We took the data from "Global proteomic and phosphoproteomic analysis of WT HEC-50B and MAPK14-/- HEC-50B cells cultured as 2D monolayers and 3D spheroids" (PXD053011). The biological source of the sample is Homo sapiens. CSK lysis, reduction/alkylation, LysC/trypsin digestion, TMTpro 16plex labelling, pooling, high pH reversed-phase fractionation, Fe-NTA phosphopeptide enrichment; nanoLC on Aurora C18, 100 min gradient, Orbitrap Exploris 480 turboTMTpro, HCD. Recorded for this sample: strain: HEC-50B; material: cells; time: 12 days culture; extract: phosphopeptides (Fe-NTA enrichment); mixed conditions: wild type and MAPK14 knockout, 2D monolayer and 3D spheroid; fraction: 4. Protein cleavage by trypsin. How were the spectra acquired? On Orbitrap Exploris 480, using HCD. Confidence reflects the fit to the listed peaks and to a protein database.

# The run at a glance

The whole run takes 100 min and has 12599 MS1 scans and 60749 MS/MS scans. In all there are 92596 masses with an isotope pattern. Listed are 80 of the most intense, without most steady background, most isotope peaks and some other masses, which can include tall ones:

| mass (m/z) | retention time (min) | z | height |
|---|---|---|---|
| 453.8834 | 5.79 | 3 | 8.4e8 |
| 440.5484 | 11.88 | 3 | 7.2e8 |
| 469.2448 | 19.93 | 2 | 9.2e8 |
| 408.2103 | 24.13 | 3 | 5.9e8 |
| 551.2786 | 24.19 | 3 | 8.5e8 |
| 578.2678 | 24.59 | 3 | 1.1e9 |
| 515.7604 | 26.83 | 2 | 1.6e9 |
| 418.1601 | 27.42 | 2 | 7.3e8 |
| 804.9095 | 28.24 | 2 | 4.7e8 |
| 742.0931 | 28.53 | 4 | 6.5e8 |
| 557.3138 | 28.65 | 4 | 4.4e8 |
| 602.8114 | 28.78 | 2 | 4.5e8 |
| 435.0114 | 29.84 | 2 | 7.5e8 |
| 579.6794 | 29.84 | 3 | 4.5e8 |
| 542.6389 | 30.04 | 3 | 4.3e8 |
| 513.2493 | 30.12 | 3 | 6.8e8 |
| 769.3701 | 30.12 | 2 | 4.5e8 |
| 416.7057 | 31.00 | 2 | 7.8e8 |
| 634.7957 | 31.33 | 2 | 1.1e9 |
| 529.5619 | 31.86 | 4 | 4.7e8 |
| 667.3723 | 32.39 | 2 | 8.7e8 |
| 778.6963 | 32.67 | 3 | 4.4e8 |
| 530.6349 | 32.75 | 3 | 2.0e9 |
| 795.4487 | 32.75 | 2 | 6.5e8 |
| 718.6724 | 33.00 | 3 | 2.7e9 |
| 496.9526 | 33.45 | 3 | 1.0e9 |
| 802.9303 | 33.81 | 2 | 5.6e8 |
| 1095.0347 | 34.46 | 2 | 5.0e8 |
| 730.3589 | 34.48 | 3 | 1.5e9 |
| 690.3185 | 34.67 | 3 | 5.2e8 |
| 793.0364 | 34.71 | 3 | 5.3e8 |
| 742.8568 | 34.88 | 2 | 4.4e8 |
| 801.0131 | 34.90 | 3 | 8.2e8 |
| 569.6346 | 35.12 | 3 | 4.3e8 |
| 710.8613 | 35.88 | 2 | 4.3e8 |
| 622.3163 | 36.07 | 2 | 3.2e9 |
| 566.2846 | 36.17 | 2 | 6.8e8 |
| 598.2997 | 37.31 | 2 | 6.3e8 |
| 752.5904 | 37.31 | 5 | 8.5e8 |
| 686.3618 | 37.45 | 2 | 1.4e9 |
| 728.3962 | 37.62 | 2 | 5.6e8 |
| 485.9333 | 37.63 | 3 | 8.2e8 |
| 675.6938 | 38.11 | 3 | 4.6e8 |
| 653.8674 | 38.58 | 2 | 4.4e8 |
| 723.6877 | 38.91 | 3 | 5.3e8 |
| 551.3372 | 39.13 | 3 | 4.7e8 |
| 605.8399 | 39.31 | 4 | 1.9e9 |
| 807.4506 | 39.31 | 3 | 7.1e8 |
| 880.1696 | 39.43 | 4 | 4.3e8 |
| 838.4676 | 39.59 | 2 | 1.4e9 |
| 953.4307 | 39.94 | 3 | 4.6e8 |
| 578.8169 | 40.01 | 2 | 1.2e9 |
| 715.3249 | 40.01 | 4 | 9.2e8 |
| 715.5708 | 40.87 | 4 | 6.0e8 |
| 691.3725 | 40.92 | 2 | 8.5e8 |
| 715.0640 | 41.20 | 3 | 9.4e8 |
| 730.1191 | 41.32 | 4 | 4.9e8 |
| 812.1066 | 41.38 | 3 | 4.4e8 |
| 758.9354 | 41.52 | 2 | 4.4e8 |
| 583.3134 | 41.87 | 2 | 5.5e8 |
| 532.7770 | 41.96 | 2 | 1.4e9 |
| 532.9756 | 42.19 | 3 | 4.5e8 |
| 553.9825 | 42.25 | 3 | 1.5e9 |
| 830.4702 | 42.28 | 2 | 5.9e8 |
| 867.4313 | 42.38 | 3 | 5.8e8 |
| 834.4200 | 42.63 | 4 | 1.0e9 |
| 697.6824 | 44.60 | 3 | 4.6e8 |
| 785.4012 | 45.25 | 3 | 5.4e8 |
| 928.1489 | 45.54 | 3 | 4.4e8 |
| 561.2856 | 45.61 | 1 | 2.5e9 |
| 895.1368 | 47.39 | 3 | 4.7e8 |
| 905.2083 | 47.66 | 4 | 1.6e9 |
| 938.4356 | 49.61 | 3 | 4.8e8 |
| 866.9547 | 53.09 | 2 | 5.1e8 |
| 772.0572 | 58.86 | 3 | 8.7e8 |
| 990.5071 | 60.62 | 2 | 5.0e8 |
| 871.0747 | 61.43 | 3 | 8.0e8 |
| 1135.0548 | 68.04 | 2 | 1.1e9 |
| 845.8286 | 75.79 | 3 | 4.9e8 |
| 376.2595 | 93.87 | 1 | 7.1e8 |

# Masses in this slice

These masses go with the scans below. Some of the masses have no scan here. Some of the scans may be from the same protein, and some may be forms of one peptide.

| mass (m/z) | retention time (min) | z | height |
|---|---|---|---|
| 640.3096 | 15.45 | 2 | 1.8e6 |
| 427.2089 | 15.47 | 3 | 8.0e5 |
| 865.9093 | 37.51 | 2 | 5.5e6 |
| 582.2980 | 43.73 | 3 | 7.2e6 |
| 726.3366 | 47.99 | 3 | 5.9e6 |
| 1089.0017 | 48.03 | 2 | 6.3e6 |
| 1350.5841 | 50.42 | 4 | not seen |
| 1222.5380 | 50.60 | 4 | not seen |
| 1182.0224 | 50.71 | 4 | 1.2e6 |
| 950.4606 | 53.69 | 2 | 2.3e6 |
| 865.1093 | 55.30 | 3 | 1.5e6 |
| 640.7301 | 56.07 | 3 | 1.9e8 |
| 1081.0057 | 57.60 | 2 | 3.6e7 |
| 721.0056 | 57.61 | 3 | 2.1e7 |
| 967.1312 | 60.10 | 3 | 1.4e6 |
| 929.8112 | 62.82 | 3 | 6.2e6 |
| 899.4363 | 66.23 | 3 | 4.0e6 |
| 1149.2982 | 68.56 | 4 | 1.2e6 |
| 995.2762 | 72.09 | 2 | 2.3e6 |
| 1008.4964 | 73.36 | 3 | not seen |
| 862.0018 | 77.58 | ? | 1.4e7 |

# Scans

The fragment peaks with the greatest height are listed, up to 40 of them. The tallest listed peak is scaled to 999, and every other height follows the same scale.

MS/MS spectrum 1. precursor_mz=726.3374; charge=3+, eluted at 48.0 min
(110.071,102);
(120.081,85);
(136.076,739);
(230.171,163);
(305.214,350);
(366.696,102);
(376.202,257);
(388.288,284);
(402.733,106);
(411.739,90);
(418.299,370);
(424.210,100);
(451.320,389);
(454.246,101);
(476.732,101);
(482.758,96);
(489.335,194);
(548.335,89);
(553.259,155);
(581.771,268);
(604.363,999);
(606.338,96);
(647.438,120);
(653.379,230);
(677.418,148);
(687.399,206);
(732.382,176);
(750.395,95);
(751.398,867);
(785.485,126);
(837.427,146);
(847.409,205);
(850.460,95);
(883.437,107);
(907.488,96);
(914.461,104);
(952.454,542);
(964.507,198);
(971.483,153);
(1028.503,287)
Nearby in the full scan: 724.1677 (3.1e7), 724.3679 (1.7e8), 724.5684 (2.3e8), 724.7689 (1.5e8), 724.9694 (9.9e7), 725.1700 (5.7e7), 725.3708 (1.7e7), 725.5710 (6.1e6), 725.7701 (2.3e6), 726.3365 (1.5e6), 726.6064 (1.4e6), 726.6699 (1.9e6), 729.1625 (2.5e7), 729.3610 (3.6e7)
Top hit: (+304.21)-LADM(+15.99)YGGVDS(+79.97)DK(+304.21)DS (prob. 98%)
Matched peaks:
(110.071,102) <?>;
(120.081,85) <?>;
(136.076,739) <imm Y>;
(230.171,163) <?>;
(305.214,350) <cleaved tag>;
(366.696,102) <?>;
(376.202,257) <?>;
(388.288,284) <?>;
(402.733,106) <?>;
(411.739,90) <?>;
(418.299,370) <b1>;
(424.210,100) <?>;
(451.320,389) <?>;
(454.246,101) <?>;
(476.732,101) <y6-H3PO4^2+>;
(482.758,96) <?>;
(489.335,194) <b2>;
(548.335,89) <int DK(+304.21)>;
(553.259,155) <?>;
(581.771,268) <?>;
(604.363,999) <b3>;
(606.338,96) <?>;
(647.438,120) <?>;
(653.379,230) <y3>;
(677.418,148) <?>;
(687.399,206) <b4-CH4SO>;
(732.382,176) <?>;
(750.395,95) <y4-H2O>;
(751.398,867) <b4>;
(785.485,126) <?>;
(837.427,146) <y5-H3PO4>;
(847.409,205) <?>;
(850.460,95) <b5-CH4SO>;
(883.437,107) <?>;
(907.488,96) <b6-CH4SO>;
(914.461,104) <b5>;
(952.454,542) <y6-H3PO4>;
(964.507,198) <b7-CH4SO>;
(971.483,153) <b6>;
(1028.503,287) <b7>

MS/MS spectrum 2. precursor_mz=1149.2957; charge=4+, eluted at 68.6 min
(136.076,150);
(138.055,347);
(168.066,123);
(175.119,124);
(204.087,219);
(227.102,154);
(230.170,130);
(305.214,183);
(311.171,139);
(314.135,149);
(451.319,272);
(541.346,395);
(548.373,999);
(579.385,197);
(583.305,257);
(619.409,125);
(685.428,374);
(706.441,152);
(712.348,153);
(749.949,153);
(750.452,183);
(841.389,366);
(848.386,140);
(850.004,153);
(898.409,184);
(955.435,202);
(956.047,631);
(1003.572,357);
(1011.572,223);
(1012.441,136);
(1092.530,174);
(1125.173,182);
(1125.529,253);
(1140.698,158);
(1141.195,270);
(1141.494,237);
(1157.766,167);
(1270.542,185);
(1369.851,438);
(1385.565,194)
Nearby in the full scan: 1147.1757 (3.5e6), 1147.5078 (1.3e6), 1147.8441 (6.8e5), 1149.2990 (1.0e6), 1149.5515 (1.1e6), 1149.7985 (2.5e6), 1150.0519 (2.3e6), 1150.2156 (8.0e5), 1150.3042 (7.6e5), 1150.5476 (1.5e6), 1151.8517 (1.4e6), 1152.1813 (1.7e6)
Top hit: (+304.21)-YDEEGGGEEDQDYDLS(+79.97)QLQQPDTVEPDAIK(+304.21)PVGIR (prob. 60%); or (+304.21)-YDEEGGGEEDQDY(+79.97)DLSQLQQPDTVEPDAIK(+304.21)PVGIR (prob. 30%)
Too few site-determining ions to place the modification firmly.
Matched peaks, taking the likeliest candidate:
(136.076,150) <imm Y>;
(138.055,347) <?>;
(168.066,123) <?>;
(175.119,124) <y1>;
(204.087,219) <?>;
(227.102,154) <int EP>;
(230.170,130) <?>;
(305.214,183) <cleaved tag>;
(311.171,139) <?>;
(314.135,149) <int PDT>;
(451.319,272) <?>;
(541.346,395) <y5>;
(548.373,999) <?>;
(579.385,197) <y8^2+>;
(583.305,257) <b2>;
(619.409,125) <?>;
(685.428,374) <y10^2+>;
(706.441,152) <?>;
(712.348,153) <b3>;
(749.949,153) <y11^2+>;
(750.452,183) <y11^2+ M+1>;
(841.389,366) <b4>;
(848.386,140) <?>;
(850.004,153) <y13^2+>;
(898.409,184) <b5>;
(955.435,202) <b6>;
(956.047,631) <y15^2+>;
(1003.572,357) <?>;
(1011.572,223) <y16-NH3^2+>;
(1012.441,136) <b7>;
(1092.530,174) <?>;
(1125.173,182) <?>;
(1125.529,253) <?>;
(1140.698,158) <?>;
(1141.195,270) <?>;
(1141.494,237) <b8>;
(1157.766,167) <y8>;
(1270.542,185) <b9>;
(1369.851,438) <y10>;
(1385.565,194) <b10>

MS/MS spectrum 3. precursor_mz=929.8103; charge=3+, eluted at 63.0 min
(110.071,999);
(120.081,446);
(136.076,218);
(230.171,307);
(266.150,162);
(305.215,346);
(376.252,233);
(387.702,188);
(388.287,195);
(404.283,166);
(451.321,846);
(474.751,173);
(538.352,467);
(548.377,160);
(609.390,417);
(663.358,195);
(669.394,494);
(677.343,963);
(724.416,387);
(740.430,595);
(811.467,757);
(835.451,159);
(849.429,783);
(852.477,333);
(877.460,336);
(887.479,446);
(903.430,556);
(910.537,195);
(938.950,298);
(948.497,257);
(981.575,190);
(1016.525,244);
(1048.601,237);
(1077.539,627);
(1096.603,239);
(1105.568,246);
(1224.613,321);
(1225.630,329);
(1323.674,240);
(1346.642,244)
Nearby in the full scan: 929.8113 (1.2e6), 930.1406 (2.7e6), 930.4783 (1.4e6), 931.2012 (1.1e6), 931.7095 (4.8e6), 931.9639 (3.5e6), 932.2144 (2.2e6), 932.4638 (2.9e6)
Top hit: (+304.21)-GGEEPIEESNILS(+79.97)PVQDGTK(+304.21) (prob. 90%)
Matched peaks:
(110.071,999) <?>;
(120.081,446) <?>;
(136.076,218) <?>;
(230.171,307) <?>;
(266.150,162) <?>;
(305.215,346) <cleaved tag>;
(376.252,233) <?>;
(387.702,188) <?>;
(388.287,195) <?>;
(404.283,166) <?>;
(451.321,846) <y1>;
(474.751,173) <?>;
(538.352,467) <?>;
(548.377,160) <?>;
(609.390,417) <y3>;
(663.358,195) <?>;
(669.394,494) <?>;
(677.343,963) <b4>;
(724.416,387) <y4>;
(740.430,595) <?>;
(811.467,757) <?>;
(835.451,159) <y5-NH3>;
(849.429,783) <?>;
(852.477,333) <y5>;
(877.460,336) <?>;
(887.479,446) <b6>;
(903.430,556) <?>;
(910.537,195) <?>;
(938.950,298) <?>;
(948.497,257) <?>;
(981.575,190) <?>;
(1016.525,244) <b7>;
(1048.601,237) <y7>;
(1077.539,627) <?>;
(1096.603,239) <?>;
(1105.568,246) <?>;
(1224.613,321) <?>;
(1225.630,329) <?>;
(1323.674,240) <?>;
(1346.642,244) <b10>
Looks chimeric with: (+304.21)-ATGEADVEFVTHEDAVAAMSK(+304.21)/3 at m/z 929.48, with y2 = 538.35, y3 = 669.39, y4 = 740.43, y5 = 811.47, b6 = 849.43, y6 = 910.54, b7 = 948.50, y7 = 981.58, b8 = 1077.54, y8 = 1096.60, b9 = 1224.61, b10 = 1323.67

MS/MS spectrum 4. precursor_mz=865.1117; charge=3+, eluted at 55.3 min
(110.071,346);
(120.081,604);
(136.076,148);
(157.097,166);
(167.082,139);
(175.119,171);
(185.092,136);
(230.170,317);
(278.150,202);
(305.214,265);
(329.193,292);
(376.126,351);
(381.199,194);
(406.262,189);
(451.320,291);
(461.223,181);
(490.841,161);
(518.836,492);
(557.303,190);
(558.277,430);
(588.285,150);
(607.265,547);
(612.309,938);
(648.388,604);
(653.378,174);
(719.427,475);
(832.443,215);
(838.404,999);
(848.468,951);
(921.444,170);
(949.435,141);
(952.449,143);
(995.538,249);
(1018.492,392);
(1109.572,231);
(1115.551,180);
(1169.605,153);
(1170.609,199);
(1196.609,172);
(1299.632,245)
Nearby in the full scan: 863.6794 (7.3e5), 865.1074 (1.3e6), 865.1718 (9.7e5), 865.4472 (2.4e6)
Top hit: (+304.21)-K(+304.21)LADMYGGVDS(+79.97)DK(+304.21)DS (prob. 55%); or (+304.21)-K(+304.21)LADMY(+79.97)GGVDSDK(+304.21)DS (prob. 5%)
Too few site-determining ions to place the modification firmly.
Matched peaks, taking the likeliest candidate:
(110.071,346) <?>;
(120.081,604) <?>;
(136.076,148) <imm Y>;
(157.097,166) <?>;
(167.082,139) <?>;
(175.119,171) <?>;
(185.092,136) <?>;
(230.170,317) <?>;
(278.150,202) <?>;
(305.214,265) <cleaved tag>;
(329.193,292) <?>;
(376.126,351) <?>;
(381.199,194) <?>;
(406.262,189) <?>;
(451.320,291) <?>;
(461.223,181) <?>;
(490.841,161) <?>;
(518.836,492) <b4^2+>;
(557.303,190) <?>;
(558.277,430) <?>;
(588.285,150) <?>;
(607.265,547) <?>;
(612.309,938) <?>;
(648.388,604) <?>;
(653.378,174) <y3>;
(719.427,475) <?>;
(832.443,215) <parent-H3PO4^3+>;
(838.404,999) <?>;
(848.468,951) <?>;
(921.444,170) <?>;
(949.435,141) <?>;
(952.449,143) <y6-H3PO4>;
(995.538,249) <?>;
(1018.492,392) <?>;
(1109.572,231) <?>;
(1115.551,180) <?>;
(1169.605,153) <?>;
(1170.609,199) <?>;
(1196.609,172) <?>;
(1299.632,245) <?>

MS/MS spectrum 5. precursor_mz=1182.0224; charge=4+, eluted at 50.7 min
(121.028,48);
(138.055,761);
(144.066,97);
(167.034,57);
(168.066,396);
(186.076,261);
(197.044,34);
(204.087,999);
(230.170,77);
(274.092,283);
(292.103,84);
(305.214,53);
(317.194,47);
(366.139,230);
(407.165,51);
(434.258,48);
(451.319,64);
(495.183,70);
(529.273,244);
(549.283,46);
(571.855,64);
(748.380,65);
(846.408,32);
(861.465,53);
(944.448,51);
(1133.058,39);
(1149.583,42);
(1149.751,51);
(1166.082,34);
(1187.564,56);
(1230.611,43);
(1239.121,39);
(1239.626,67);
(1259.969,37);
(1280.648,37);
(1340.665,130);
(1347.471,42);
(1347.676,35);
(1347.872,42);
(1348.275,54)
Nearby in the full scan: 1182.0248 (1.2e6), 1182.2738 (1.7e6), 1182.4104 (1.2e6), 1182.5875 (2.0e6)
Top hit: (+304.21)-EDAQINTTIGSVTAQDPDAAR, glycosylated (about 2247 Da of glycan, composition uncertain), taking the precursor as the M+1 isotope peak (prob. 90%)
Matched peaks:
(121.028,48) <?>;
(138.055,761) <oxonium HexNAc fragment>;
(144.066,97) <oxonium HexNAc fragment>;
(167.034,57) <?>;
(168.066,396) <oxonium HexNAc-2H2O>;
(186.076,261) <oxonium HexNAc-H2O>;
(197.044,34) <?>;
(204.087,999) <oxonium HexNAc>;
(230.170,77) <?>;
(274.092,283) <oxonium NeuAc-H2O>;
(292.103,84) <oxonium NeuAc>;
(305.214,53) <cleaved tag>;
(317.194,47) <y3>;
(366.139,230) <oxonium HexHexNAc>;
(407.165,51) <?>;
(434.258,48) <b1>;
(451.319,64) <?>;
(495.183,70) <?>;
(529.273,244) <y5>;
(549.283,46) <b2>;
(571.855,64) <?>;
(748.380,65) <b4>;
(846.408,32) <?>;
(861.465,53) <b5>;
(944.448,51) <y9>;
(1133.058,39) <?>;
(1149.583,42) <?>;
(1149.751,51) <?>;
(1166.082,34) <?>;
(1187.564,56) <y12>;
(1230.611,43) <?>;
(1239.121,39) <Y0^2+>;
(1239.626,67) <Y0^2+ M+1>;
(1259.969,37) <?>;
(1280.648,37) <?>;
(1340.665,130) <Y1^2+>;
(1347.471,42) <?>;
(1347.676,35) <?>;
(1347.872,42) <?>;
(1348.275,54) <?>

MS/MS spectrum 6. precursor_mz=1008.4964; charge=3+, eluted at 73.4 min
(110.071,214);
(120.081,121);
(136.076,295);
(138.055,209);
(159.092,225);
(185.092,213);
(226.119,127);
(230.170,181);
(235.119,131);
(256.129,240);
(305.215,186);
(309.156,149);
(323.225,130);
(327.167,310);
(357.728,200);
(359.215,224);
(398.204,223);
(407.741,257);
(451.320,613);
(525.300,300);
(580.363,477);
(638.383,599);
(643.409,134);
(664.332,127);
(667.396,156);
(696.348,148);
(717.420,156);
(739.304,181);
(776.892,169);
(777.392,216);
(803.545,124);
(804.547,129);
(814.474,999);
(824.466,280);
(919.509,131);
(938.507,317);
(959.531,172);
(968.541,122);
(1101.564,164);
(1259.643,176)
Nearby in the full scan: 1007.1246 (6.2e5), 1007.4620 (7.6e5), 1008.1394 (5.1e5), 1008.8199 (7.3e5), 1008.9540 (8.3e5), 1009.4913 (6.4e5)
Top hit: (+304.21)-GYIWNYGTLPQT(+79.97)WEDPHEK(+304.21) with an M+1 precursor (prob. 98%)
Matched peaks:
(110.071,214) <imm H>;
(120.081,121) <?>;
(136.076,295) <imm Y>;
(138.055,209) <?>;
(159.092,225) <imm W>;
(185.092,213) <?>;
(226.119,127) <int PQ>;
(230.170,181) <?>;
(235.119,131) <int PH>;
(256.129,240) <?>;
(305.215,186) <cleaved tag>;
(309.156,149) <?>;
(323.225,130) <?>;
(327.167,310) <?>;
(357.728,200) <?>;
(359.215,224) <y3^2+>;
(398.204,223) <?>;
(407.741,257) <y4^2+>;
(451.320,613) <y1>;
(525.300,300) <b2>;
(580.363,477) <y2>;
(638.383,599) <b3>;
(643.409,134) <?>;
(664.332,127) <y8-H3PO4^2+>;
(667.396,156) <?>;
(696.348,148) <?>;
(717.420,156) <y3>;
(739.304,181) <?>;
(776.892,169) <y10-H3PO4^2+>;
(777.392,216) <y10-H3PO4^2+ M+1>;
(803.545,124) <?>;
(804.547,129) <?>;
(814.474,999) <y4>;
(824.466,280) <b4>;
(919.509,131) <?>;
(938.507,317) <b5>;
(959.531,172) <?>;
(968.541,122) <?>;
(1101.564,164) <b6>;
(1259.643,176) <b8>

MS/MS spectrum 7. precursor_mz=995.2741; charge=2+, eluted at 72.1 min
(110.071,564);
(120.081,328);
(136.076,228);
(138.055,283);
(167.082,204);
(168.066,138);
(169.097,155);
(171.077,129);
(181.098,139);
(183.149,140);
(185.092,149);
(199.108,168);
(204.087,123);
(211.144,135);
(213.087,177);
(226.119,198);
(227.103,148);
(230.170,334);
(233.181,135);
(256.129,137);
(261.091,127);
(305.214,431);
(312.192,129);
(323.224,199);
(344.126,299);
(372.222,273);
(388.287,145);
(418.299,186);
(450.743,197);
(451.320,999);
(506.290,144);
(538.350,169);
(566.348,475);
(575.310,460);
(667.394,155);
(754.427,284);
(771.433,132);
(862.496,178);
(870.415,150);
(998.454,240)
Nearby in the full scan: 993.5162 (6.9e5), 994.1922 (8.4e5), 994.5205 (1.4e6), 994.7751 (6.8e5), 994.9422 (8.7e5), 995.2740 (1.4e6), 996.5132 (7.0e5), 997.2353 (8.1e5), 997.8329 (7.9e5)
Top hit: none found

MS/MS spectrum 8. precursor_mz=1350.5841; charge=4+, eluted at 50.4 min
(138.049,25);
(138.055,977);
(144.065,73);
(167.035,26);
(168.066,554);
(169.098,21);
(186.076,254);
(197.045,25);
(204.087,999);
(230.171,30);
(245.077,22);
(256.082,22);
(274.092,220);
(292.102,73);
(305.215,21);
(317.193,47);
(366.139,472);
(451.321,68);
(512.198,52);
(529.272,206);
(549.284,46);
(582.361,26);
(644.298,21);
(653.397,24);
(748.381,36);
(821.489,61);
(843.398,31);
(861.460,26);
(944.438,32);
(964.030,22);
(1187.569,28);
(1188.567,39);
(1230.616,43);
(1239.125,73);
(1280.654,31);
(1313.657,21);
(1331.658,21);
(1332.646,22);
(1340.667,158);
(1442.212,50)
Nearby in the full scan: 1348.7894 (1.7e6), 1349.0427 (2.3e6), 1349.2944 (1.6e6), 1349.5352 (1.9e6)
Top hit: (+304.21)-EDAQINTTIGSVTAQDPDAAR with an N-glycan of about 2920 Da, composition not settled, taking the precursor as the M+2 isotope peak (prob. 90%)
Matched peaks:
(138.049,25) <?>;
(138.055,977) <oxonium HexNAc fragment>;
(144.065,73) <oxonium HexNAc fragment>;
(167.035,26) <?>;
(168.066,554) <oxonium HexNAc-2H2O>;
(169.098,21) <?>;
(186.076,254) <oxonium HexNAc-H2O>;
(197.045,25) <?>;
(204.087,999) <oxonium HexNAc>;
(230.171,30) <?>;
(245.077,22) <?>;
(256.082,22) <?>;
(274.092,220) <oxonium NeuAc-H2O>;
(292.102,73) <oxonium NeuAc>;
(305.215,21) <cleaved tag>;
(317.193,47) <y3>;
(366.139,472) <oxonium HexHexNAc>;
(451.321,68) <?>;
(512.198,52) <oxonium HexHexNAcFuc>;
(529.272,206) <y5>;
(549.284,46) <b2>;
(582.361,26) <?>;
(644.298,21) <y6>;
(653.397,24) <?>;
(748.381,36) <b4>;
(821.489,61) <?>;
(843.398,31) <y8>;
(861.460,26) <b5>;
(944.438,32) <y9>;
(964.030,22) <?>;
(1187.569,28) <y12>;
(1188.567,39) <y12 M+1>;
(1230.616,43) <?>;
(1239.125,73) <Y0^2+>;
(1280.654,31) <?>;
(1313.657,21) <?>;
(1331.658,21) <?>;
(1332.646,22) <?>;
(1340.667,158) <Y1^2+>;
(1442.212,50) <Y2^2+>

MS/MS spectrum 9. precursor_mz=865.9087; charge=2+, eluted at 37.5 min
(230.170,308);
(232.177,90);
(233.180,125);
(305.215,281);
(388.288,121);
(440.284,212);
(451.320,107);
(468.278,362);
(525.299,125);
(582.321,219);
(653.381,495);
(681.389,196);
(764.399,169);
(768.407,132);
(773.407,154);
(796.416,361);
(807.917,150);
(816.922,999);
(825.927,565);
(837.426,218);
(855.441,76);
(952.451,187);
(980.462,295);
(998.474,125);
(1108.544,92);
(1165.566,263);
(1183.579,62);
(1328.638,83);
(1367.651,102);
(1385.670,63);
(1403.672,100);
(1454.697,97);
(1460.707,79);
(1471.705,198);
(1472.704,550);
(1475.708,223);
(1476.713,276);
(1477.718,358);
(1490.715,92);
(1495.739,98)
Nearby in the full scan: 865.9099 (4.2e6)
Compared with scan 1, the neutral mass is about 446.19 Da lighter. Recurring here: scan 1's y3. Shifted by that mass: scan 1's b5 to 468.28 (b1 here), b6 to 525.30 (b2 here), b7 to 582.32 (b3 here).
Top hit: (+304.21)-YGGVDS(+79.97)DK(+304.21)DS (prob. 98%)
Matched peaks:
(230.170,308) <?>;
(232.177,90) <?>;
(233.180,125) <?>;
(305.215,281) <cleaved tag>;
(388.288,121) <?>;
(440.284,212) <a1>;
(451.320,107) <?>;
(468.278,362) <b1>;
(525.299,125) <b2>;
(582.321,219) <b3>;
(653.381,495) <y3>;
(681.389,196) <b4>;
(764.399,169) <b9-H3PO4^2+>;
(768.407,132) <y4>;
(773.407,154) <?>;
(796.416,361) <b5>;
(807.917,150) <?>;
(816.922,999) <parent-H3PO4^2+>;
(825.927,565) <?>;
(837.426,218) <y5-H3PO4>;
(855.441,76) <?>;
(952.451,187) <y6-H3PO4>;
(980.462,295) <b7-H3PO4>;
(998.474,125) <?>;
(1108.544,92) <y8-H3PO4>;
(1165.566,263) <y9-H3PO4>;
(1183.579,62) <?>;
(1328.638,83) <?>;
(1367.651,102) <?>;
(1385.670,63) <?>;
(1403.672,100) <?>;
(1454.697,97) <?>;
(1460.707,79) <?>;
(1471.705,198) <?>;
(1472.704,550) <?>;
(1475.708,223) <?>;
(1476.713,276) <?>;
(1477.718,358) <?>;
(1490.715,92) <?>;
(1495.739,98) <?>

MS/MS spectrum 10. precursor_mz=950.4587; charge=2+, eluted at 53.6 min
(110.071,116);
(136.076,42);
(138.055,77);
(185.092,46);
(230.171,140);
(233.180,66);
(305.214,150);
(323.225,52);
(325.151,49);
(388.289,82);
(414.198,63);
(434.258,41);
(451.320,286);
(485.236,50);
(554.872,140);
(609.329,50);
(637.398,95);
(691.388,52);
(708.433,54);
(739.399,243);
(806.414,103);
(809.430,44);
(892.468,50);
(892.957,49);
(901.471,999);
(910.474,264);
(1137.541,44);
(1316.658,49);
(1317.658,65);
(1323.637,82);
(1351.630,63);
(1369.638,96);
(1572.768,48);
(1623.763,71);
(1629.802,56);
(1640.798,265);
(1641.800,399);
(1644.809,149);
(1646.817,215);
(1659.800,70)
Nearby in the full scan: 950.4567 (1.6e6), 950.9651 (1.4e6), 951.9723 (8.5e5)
Top hit: (+42.01)-AAAS(+79.97)PLRDC(+57.02)QAWK(+304.21) (prob. 99%)
Matched peaks:
(110.071,116) <?>;
(136.076,42) <?>;
(138.055,77) <?>;
(185.092,46) <b2>;
(230.171,140) <?>;
(233.180,66) <?>;
(305.214,150) <cleaved tag>;
(323.225,52) <?>;
(325.151,49) <b4-H3PO4>;
(388.289,82) <?>;
(414.198,63) <?>;
(434.258,41) <?>;
(451.320,286) <y1>;
(485.236,50) <?>;
(554.872,140) <?>;
(609.329,50) <?>;
(637.398,95) <y2>;
(691.388,52) <b7-H3PO4>;
(708.433,54) <y3>;
(739.399,243) <y9^2+>;
(806.414,103) <b8-H3PO4>;
(809.430,44) <y11-H3PO4^2+>;
(892.468,50) <?>;
(892.957,49) <?>;
(901.471,999) <parent-H3PO4^2+>;
(910.474,264) <?>;
(1137.541,44) <?>;
(1316.658,49) <?>;
(1317.658,65) <?>;
(1323.637,82) <?>;
(1351.630,63) <b12-H3PO4>;
(1369.638,96) <?>;
(1572.768,48) <?>;
(1623.763,71) <?>;
(1629.802,56) <?>;
(1640.798,265) <?>;
(1641.800,399) <?>;
(1644.809,149) <?>;
(1646.817,215) <?>;
(1659.800,70) <?>

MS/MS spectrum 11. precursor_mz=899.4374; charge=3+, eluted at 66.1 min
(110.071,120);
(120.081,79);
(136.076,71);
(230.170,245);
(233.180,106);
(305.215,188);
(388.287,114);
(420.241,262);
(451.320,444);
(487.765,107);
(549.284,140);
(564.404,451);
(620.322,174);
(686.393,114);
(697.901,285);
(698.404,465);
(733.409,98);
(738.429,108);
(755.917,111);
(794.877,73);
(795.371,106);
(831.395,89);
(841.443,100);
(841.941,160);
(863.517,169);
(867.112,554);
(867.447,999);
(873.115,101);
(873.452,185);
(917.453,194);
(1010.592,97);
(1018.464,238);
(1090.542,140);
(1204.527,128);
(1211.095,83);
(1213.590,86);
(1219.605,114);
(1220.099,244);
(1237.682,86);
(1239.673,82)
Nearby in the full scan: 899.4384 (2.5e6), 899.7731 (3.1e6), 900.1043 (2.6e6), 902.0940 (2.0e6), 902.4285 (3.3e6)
Top hit: (+304.21)-DEALS(+79.97)DGDDLRDFPSDLK(+304.21) (prob. 99%)
Matched peaks:
(110.071,120) <?>;
(120.081,79) <imm F>;
(136.076,71) <?>;
(230.170,245) <?>;
(233.180,106) <?>;
(305.215,188) <cleaved tag>;
(388.287,114) <?>;
(420.241,262) <b1>;
(451.320,444) <y1>;
(487.765,107) <?>;
(549.284,140) <b2>;
(564.404,451) <y2>;
(620.322,174) <b3>;
(686.393,114) <?>;
(697.901,285) <y9^2+>;
(698.404,465) <y9^2+ M+1>;
(733.409,98) <b4>;
(738.429,108) <?>;
(755.917,111) <?>;
(794.877,73) <b12-H3PO4^2+>;
(795.371,106) <?>;
(831.395,89) <?>;
(841.443,100) <y12^2+>;
(841.941,160) <y12^2+ M+1>;
(863.517,169) <y5>;
(867.112,554) <?>;
(867.447,999) <?>;
(873.115,101) <?>;
(873.452,185) <?>;
(917.453,194) <b6-H3PO4>;
(1010.592,97) <y6>;
(1018.464,238) <?>;
(1090.542,140) <?>;
(1204.527,128) <b9-H3PO4>;
(1211.095,83) <?>;
(1213.590,86) <?>;
(1219.605,114) <?>;
(1220.099,244) <?>;
(1237.682,86) <?>;
(1239.673,82) <?>

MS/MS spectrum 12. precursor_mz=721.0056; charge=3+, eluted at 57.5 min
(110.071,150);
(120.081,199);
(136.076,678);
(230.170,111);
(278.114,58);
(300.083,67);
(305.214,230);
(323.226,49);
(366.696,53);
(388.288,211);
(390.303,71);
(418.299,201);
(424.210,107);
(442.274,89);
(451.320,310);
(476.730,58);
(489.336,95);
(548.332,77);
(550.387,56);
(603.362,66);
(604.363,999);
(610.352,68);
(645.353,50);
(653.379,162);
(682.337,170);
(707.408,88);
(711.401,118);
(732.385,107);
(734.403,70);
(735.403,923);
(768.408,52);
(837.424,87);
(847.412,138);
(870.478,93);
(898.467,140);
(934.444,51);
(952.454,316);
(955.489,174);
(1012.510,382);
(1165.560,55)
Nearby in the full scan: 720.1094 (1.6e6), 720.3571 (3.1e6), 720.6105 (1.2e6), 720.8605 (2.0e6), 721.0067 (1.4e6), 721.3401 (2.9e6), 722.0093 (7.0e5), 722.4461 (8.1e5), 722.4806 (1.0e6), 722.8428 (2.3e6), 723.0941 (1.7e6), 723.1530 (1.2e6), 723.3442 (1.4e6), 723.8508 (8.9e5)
Relative to scan 1, this peptide measures about 16.00 Da lighter. Shared peaks include scan 1's b1, b2, b3 and y3. Shifted by that mass: scan 1's b4 to 735.40, b5 to 898.47, b6 to 955.49, b7 to 1012.51.
Top hit: (+304.21)-LADMYGGVDS(+79.97)DK(+304.21)DS (prob. 99%)
Matched peaks:
(110.071,150) <?>;
(120.081,199) <?>;
(136.076,678) <imm Y>;
(230.170,111) <?>;
(278.114,58) <int YGG>;
(300.083,67) <?>;
(305.214,230) <cleaved tag>;
(323.226,49) <?>;
(366.696,53) <?>;
(388.288,211) <?>;
(390.303,71) <a1>;
(418.299,201) <b1>;
(424.210,107) <?>;
(442.274,89) <?>;
(451.320,310) <?>;
(476.730,58) <y6-H3PO4^2+>;
(489.336,95) <b2>;
(548.332,77) <int DK(+304.21)>;
(550.387,56) <?>;
(603.362,66) <?>;
(604.363,999) <b3>;
(610.352,68) <?>;
(645.353,50) <?>;
(653.379,162) <y3>;
(682.337,170) <?>;
(707.408,88) <a4>;
(711.401,118) <?>;
(732.385,107) <?>;
(734.403,70) <?>;
(735.403,923) <b4>;
(768.408,52) <y4>;
(837.424,87) <y5-H3PO4>;
(847.412,138) <?>;
(870.478,93) <a5>;
(898.467,140) <b5>;
(934.444,51) <?>;
(952.454,316) <y6-H3PO4>;
(955.489,174) <b6>;
(1012.510,382) <b7>;
(1165.560,55) <y9-H3PO4>

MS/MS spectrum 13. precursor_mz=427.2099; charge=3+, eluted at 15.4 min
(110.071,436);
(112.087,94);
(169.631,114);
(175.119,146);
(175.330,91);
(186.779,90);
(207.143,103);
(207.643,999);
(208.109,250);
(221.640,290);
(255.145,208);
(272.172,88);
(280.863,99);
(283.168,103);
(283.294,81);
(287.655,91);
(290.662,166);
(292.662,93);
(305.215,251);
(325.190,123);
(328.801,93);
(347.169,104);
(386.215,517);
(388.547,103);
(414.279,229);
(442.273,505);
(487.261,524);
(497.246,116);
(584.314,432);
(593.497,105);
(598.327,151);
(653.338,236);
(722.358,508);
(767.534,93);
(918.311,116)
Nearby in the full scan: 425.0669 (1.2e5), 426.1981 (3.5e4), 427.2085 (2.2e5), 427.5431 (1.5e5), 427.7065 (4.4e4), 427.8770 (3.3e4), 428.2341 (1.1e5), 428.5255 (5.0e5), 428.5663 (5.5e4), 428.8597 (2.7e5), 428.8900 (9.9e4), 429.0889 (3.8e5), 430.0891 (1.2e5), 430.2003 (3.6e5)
Top hit: (+304.21)-HSS(+79.97)PTGGPR (prob. 95%)
Matched peaks:
(110.071,436) <imm H>;
(112.087,94) <imm R-NH3>;
(169.631,114) <?>;
(175.119,146) <y1>;
(175.330,91) <?>;
(186.779,90) <?>;
(207.143,103) <?>;
(207.643,999) <?>;
(208.109,250) <?>;
(221.640,290) <b1^2+>;
(255.145,208) <y2-NH3>;
(272.172,88) <y2>;
(280.863,99) <?>;
(283.168,103) <?>;
(283.294,81) <?>;
(287.655,91) <?>;
(290.662,166) <?>;
(292.662,93) <y6^2+>;
(305.215,251) <cleaved tag>;
(325.190,123) <?>;
(328.801,93) <?>;
(347.169,104) <?>;
(386.215,517) <y4>;
(388.547,103) <?>;
(414.279,229) <a1>;
(442.273,505) <b1>;
(487.261,524) <y5>;
(497.246,116) <?>;
(584.314,432) <y6>;
(593.497,105) <?>;
(598.327,151) <b3-H3PO4>;
(653.338,236) <y7-H3PO4>;
(722.358,508) <?>;
(767.534,93) <?>;
(918.311,116) <?>

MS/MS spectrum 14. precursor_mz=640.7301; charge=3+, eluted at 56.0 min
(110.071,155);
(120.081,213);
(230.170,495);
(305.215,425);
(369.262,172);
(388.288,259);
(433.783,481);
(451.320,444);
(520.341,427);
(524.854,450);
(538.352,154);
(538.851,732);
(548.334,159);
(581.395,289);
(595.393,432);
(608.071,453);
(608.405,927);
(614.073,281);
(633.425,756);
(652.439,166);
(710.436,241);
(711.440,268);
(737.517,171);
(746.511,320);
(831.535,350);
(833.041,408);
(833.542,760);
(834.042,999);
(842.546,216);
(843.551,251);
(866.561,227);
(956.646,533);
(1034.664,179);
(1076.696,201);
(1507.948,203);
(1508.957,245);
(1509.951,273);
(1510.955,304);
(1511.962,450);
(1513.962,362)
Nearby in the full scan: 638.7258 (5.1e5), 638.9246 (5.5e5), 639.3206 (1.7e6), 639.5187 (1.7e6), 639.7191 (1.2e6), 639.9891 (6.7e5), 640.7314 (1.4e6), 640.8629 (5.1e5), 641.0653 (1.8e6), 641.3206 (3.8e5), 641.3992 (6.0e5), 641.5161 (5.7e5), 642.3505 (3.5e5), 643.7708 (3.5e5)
Top hit: (+304.21)-K(+304.21)EPLIIS(+79.97)K(+304.21) (prob. 65%); or (+304.21)-K(+304.21)EPLILS(+79.97)K(+304.21) (prob. 35%)
I/L variants: identical fragment masses.
Matched peaks, taking the likeliest candidate:
(110.071,155) <?>;
(120.081,213) <?>;
(230.170,495) <?>;
(305.215,425) <cleaved tag>;
(369.262,172) <b1^2+>;
(388.288,259) <?>;
(433.783,481) <b2^2+>;
(451.320,444) <y1>;
(520.341,427) <y2-H3PO4>;
(524.854,450) <?>;
(538.352,154) <?>;
(538.851,732) <b4^2+>;
(548.334,159) <?>;
(581.395,289) <?>;
(595.393,432) <b5^2+>;
(608.071,453) <parent-H3PO4^3+>;
(608.405,927) <parent-H3PO4^3+ M+1>;
(614.073,281) <?>;
(633.425,756) <y3-H3PO4>;
(652.439,166) <?>;
(710.436,241) <?>;
(711.440,268) <?>;
(737.517,171) <b1>;
(746.511,320) <y4-H3PO4>;
(831.535,350) <?>;
(833.041,408) <?>;
(833.542,760) <?>;
(834.042,999) <?>;
(842.546,216) <?>;
(843.551,251) <?>;
(866.561,227) <b2>;
(956.646,533) <y6-H3PO4>;
(1034.664,179) <?>;
(1076.696,201) <b4>;
(1507.948,203) <?>;
(1508.957,245) <?>;
(1509.951,273) <?>;
(1510.955,304) <?>;
(1511.962,450) <?>;
(1513.962,362) <?>

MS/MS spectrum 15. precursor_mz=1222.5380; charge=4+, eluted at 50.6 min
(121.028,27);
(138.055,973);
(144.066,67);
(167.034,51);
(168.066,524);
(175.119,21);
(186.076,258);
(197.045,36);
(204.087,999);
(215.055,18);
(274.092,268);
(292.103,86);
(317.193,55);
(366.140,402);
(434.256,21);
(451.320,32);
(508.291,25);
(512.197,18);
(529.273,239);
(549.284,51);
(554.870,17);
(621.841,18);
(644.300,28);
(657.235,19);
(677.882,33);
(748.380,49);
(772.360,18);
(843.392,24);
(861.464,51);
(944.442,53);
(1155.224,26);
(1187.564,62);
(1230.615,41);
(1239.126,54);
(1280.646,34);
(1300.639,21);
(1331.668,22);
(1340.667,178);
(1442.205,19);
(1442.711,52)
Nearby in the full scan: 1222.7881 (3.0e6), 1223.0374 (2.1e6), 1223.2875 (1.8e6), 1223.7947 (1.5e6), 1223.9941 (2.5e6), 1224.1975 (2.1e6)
Top hit: (+304.21)-EDAQINTTIGSVTAQDPDAAR with an N-glycan of about 2409 Da, composition not settled, taking the precursor as the M+1 isotope peak (prob. 90%)
Matched peaks:
(121.028,27) <?>;
(138.055,973) <oxonium HexNAc fragment>;
(144.066,67) <oxonium HexNAc fragment>;
(167.034,51) <?>;
(168.066,524) <oxonium HexNAc-2H2O>;
(175.119,21) <y1>;
(186.076,258) <oxonium HexNAc-H2O>;
(197.045,36) <?>;
(204.087,999) <oxonium HexNAc>;
(215.055,18) <?>;
(274.092,268) <oxonium NeuAc-H2O>;
(292.103,86) <oxonium NeuAc>;
(317.193,55) <y3>;
(366.140,402) <oxonium HexHexNAc>;
(434.256,21) <b1>;
(451.320,32) <?>;
(508.291,25) <?>;
(512.197,18) <oxonium HexHexNAcFuc>;
(529.273,239) <y5>;
(549.284,51) <b2>;
(554.870,17) <?>;
(621.841,18) <?>;
(644.300,28) <y6>;
(657.235,19) <oxonium HexHexNAcNeuAc>;
(677.882,33) <?>;
(748.380,49) <b4>;
(772.360,18) <y7>;
(843.392,24) <y8>;
(861.464,51) <b5>;
(944.442,53) <y9>;
(1155.224,26) <?>;
(1187.564,62) <y12>;
(1230.615,41) <?>;
(1239.126,54) <Y0^2+>;
(1280.646,34) <?>;
(1300.639,21) <y13>;
(1331.668,22) <?>;
(1340.667,178) <Y1^2+>;
(1442.205,19) <Y2^2+>;
(1442.711,52) <Y2^2+ M+1>

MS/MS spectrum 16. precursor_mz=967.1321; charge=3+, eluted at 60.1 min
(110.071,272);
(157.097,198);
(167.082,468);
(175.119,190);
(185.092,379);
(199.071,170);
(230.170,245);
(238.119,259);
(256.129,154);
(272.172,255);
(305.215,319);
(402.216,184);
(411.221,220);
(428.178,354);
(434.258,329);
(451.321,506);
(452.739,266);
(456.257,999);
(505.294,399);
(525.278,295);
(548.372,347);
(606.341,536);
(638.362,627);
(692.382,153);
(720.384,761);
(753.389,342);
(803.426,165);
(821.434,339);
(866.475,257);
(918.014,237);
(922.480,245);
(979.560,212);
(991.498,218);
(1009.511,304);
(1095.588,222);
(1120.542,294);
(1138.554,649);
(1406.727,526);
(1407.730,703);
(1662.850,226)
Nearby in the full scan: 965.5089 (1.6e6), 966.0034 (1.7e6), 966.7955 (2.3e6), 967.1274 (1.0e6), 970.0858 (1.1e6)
Top hit: (+304.21)-EATNTTSEPSAPSQDLLDLS(+79.97)PSPR with an M+2 precursor (prob. 99%)
Matched peaks:
(110.071,272) <?>;
(157.097,198) <int PS-CO>;
(167.082,468) <int PS-H2O>;
(175.119,190) <y1>;
(185.092,379) <int PS>;
(199.071,170) <?>;
(230.170,245) <?>;
(238.119,259) <int PSA-H2O>;
(256.129,154) <int PSA>;
(272.172,255) <y2>;
(305.215,319) <cleaved tag>;
(402.216,184) <?>;
(411.221,220) <?>;
(428.178,354) <int PSQD>;
(434.258,329) <b1>;
(451.321,506) <?>;
(452.739,266) <?>;
(456.257,999) <y4>;
(505.294,399) <b2>;
(525.278,295) <y5-H3PO4>;
(548.372,347) <?>;
(606.341,536) <b3>;
(638.362,627) <y6-H3PO4>;
(692.382,153) <?>;
(720.384,761) <b4>;
(753.389,342) <y7-H3PO4>;
(803.426,165) <b5-H2O>;
(821.434,339) <b5>;
(866.475,257) <y8-H3PO4>;
(918.014,237) <?>;
(922.480,245) <b6>;
(979.560,212) <y9-H3PO4>;
(991.498,218) <b7-H2O>;
(1009.511,304) <b7>;
(1095.588,222) <?>;
(1120.542,294) <b8-H2O>;
(1138.554,649) <b8>;
(1406.727,526) <y13-H3PO4>;
(1407.730,703) <y13-H3PO4 M+1>;
(1662.850,226) <?>

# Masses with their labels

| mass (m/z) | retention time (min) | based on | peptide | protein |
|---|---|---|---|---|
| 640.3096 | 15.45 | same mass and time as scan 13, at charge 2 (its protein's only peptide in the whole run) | (+304.21)-HSS(+79.97)PTGGPR | NRG1 (rests on one peptide) |
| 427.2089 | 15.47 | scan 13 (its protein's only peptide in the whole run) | (+304.21)-HSS(+79.97)PTGGPR | NRG1 (rests on one peptide) |
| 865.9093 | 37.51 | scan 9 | (+304.21)-YGGVDS(+79.97)DK(+304.21)DS | CDH6 |
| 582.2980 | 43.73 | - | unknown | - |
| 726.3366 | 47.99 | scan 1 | (+304.21)-LADM(+15.99)YGGVDS(+79.97)DK(+304.21)DS | CDH6 |
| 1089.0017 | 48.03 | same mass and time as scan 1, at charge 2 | (+304.21)-LADM(+15.99)YGGVDS(+79.97)DK(+304.21)DS | CDH6 |
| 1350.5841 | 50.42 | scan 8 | (+304.21)-EDAQINTTIGSVTAQDPDAAR with an N-glycan of about 2920 Da, composition not settled, taking the precursor as the M+2 isotope peak | CDH6 |
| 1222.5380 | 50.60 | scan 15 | (+304.21)-EDAQINTTIGSVTAQDPDAAR carrying about 2409 Da of N-glycan of unsettled composition, taking the precursor as the M+1 isotope peak | CDH6 |
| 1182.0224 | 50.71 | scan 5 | (+304.21)-EDAQINTTIGSVTAQDPDAAR plus an N-glycan near 2247 Da; its composition is open, taking the precursor as the M+1 isotope peak | CDH6 |
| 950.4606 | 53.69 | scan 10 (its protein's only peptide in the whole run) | (+42.01)-AAAS(+79.97)PLRDC(+57.02)QAWK(+304.21) | TTC38 (rests on one peptide) |
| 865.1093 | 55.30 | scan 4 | (+304.21)-K(+304.21)LADMYGGVDS(+79.97)DK(+304.21)DS (uncertain) | CDH6, if the peptide is right |
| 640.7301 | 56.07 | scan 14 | (+304.21)-K(+304.21)EPLIIS(+79.97)K(+304.21) (I or L uncertain) | CDH6 (or a close relative) |
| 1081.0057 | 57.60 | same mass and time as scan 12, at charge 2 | (+304.21)-LADMYGGVDS(+79.97)DK(+304.21)DS | CDH6 |
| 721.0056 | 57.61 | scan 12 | (+304.21)-LADMYGGVDS(+79.97)DK(+304.21)DS | CDH6 |
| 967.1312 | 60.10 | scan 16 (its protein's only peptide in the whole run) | (+304.21)-EATNTTSEPSAPSQDLLDLS(+79.97)PSPR with an M+2 precursor | TOM1L1 (rests on one peptide) |
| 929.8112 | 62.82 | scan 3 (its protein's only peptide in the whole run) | (+304.21)-GGEEPIEESNILS(+79.97)PVQDGTK(+304.21) | ITPR2 (rests on one peptide) |
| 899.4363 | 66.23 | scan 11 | (+304.21)-DEALS(+79.97)DGDDLRDFPSDLK(+304.21) | XPC |
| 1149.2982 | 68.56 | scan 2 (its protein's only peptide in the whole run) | (+304.21)-YDEEGGGEEDQDYDLS(+79.97)QLQQPDTVEPDAIK(+304.21)PVGIR (site uncertain) | CDH2 (rests on one peptide) |
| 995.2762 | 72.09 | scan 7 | unknown | - |
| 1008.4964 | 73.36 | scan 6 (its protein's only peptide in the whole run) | (+304.21)-GYIWNYGTLPQT(+79.97)WEDPHEK(+304.21) with an M+1 precursor | PPA2 (rests on one peptide) |
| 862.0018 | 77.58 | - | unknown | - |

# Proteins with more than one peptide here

- Scans 1, 5, 8, 9, 12, 14 and 15: 4 peptides of Cadherin-6 (CDH6, P55285). These scans cover residues 394-414, 642-649 and 777-790 of its 790 residues. 1 of the peptides could also come from a close relative. Scan 4 may belong here too.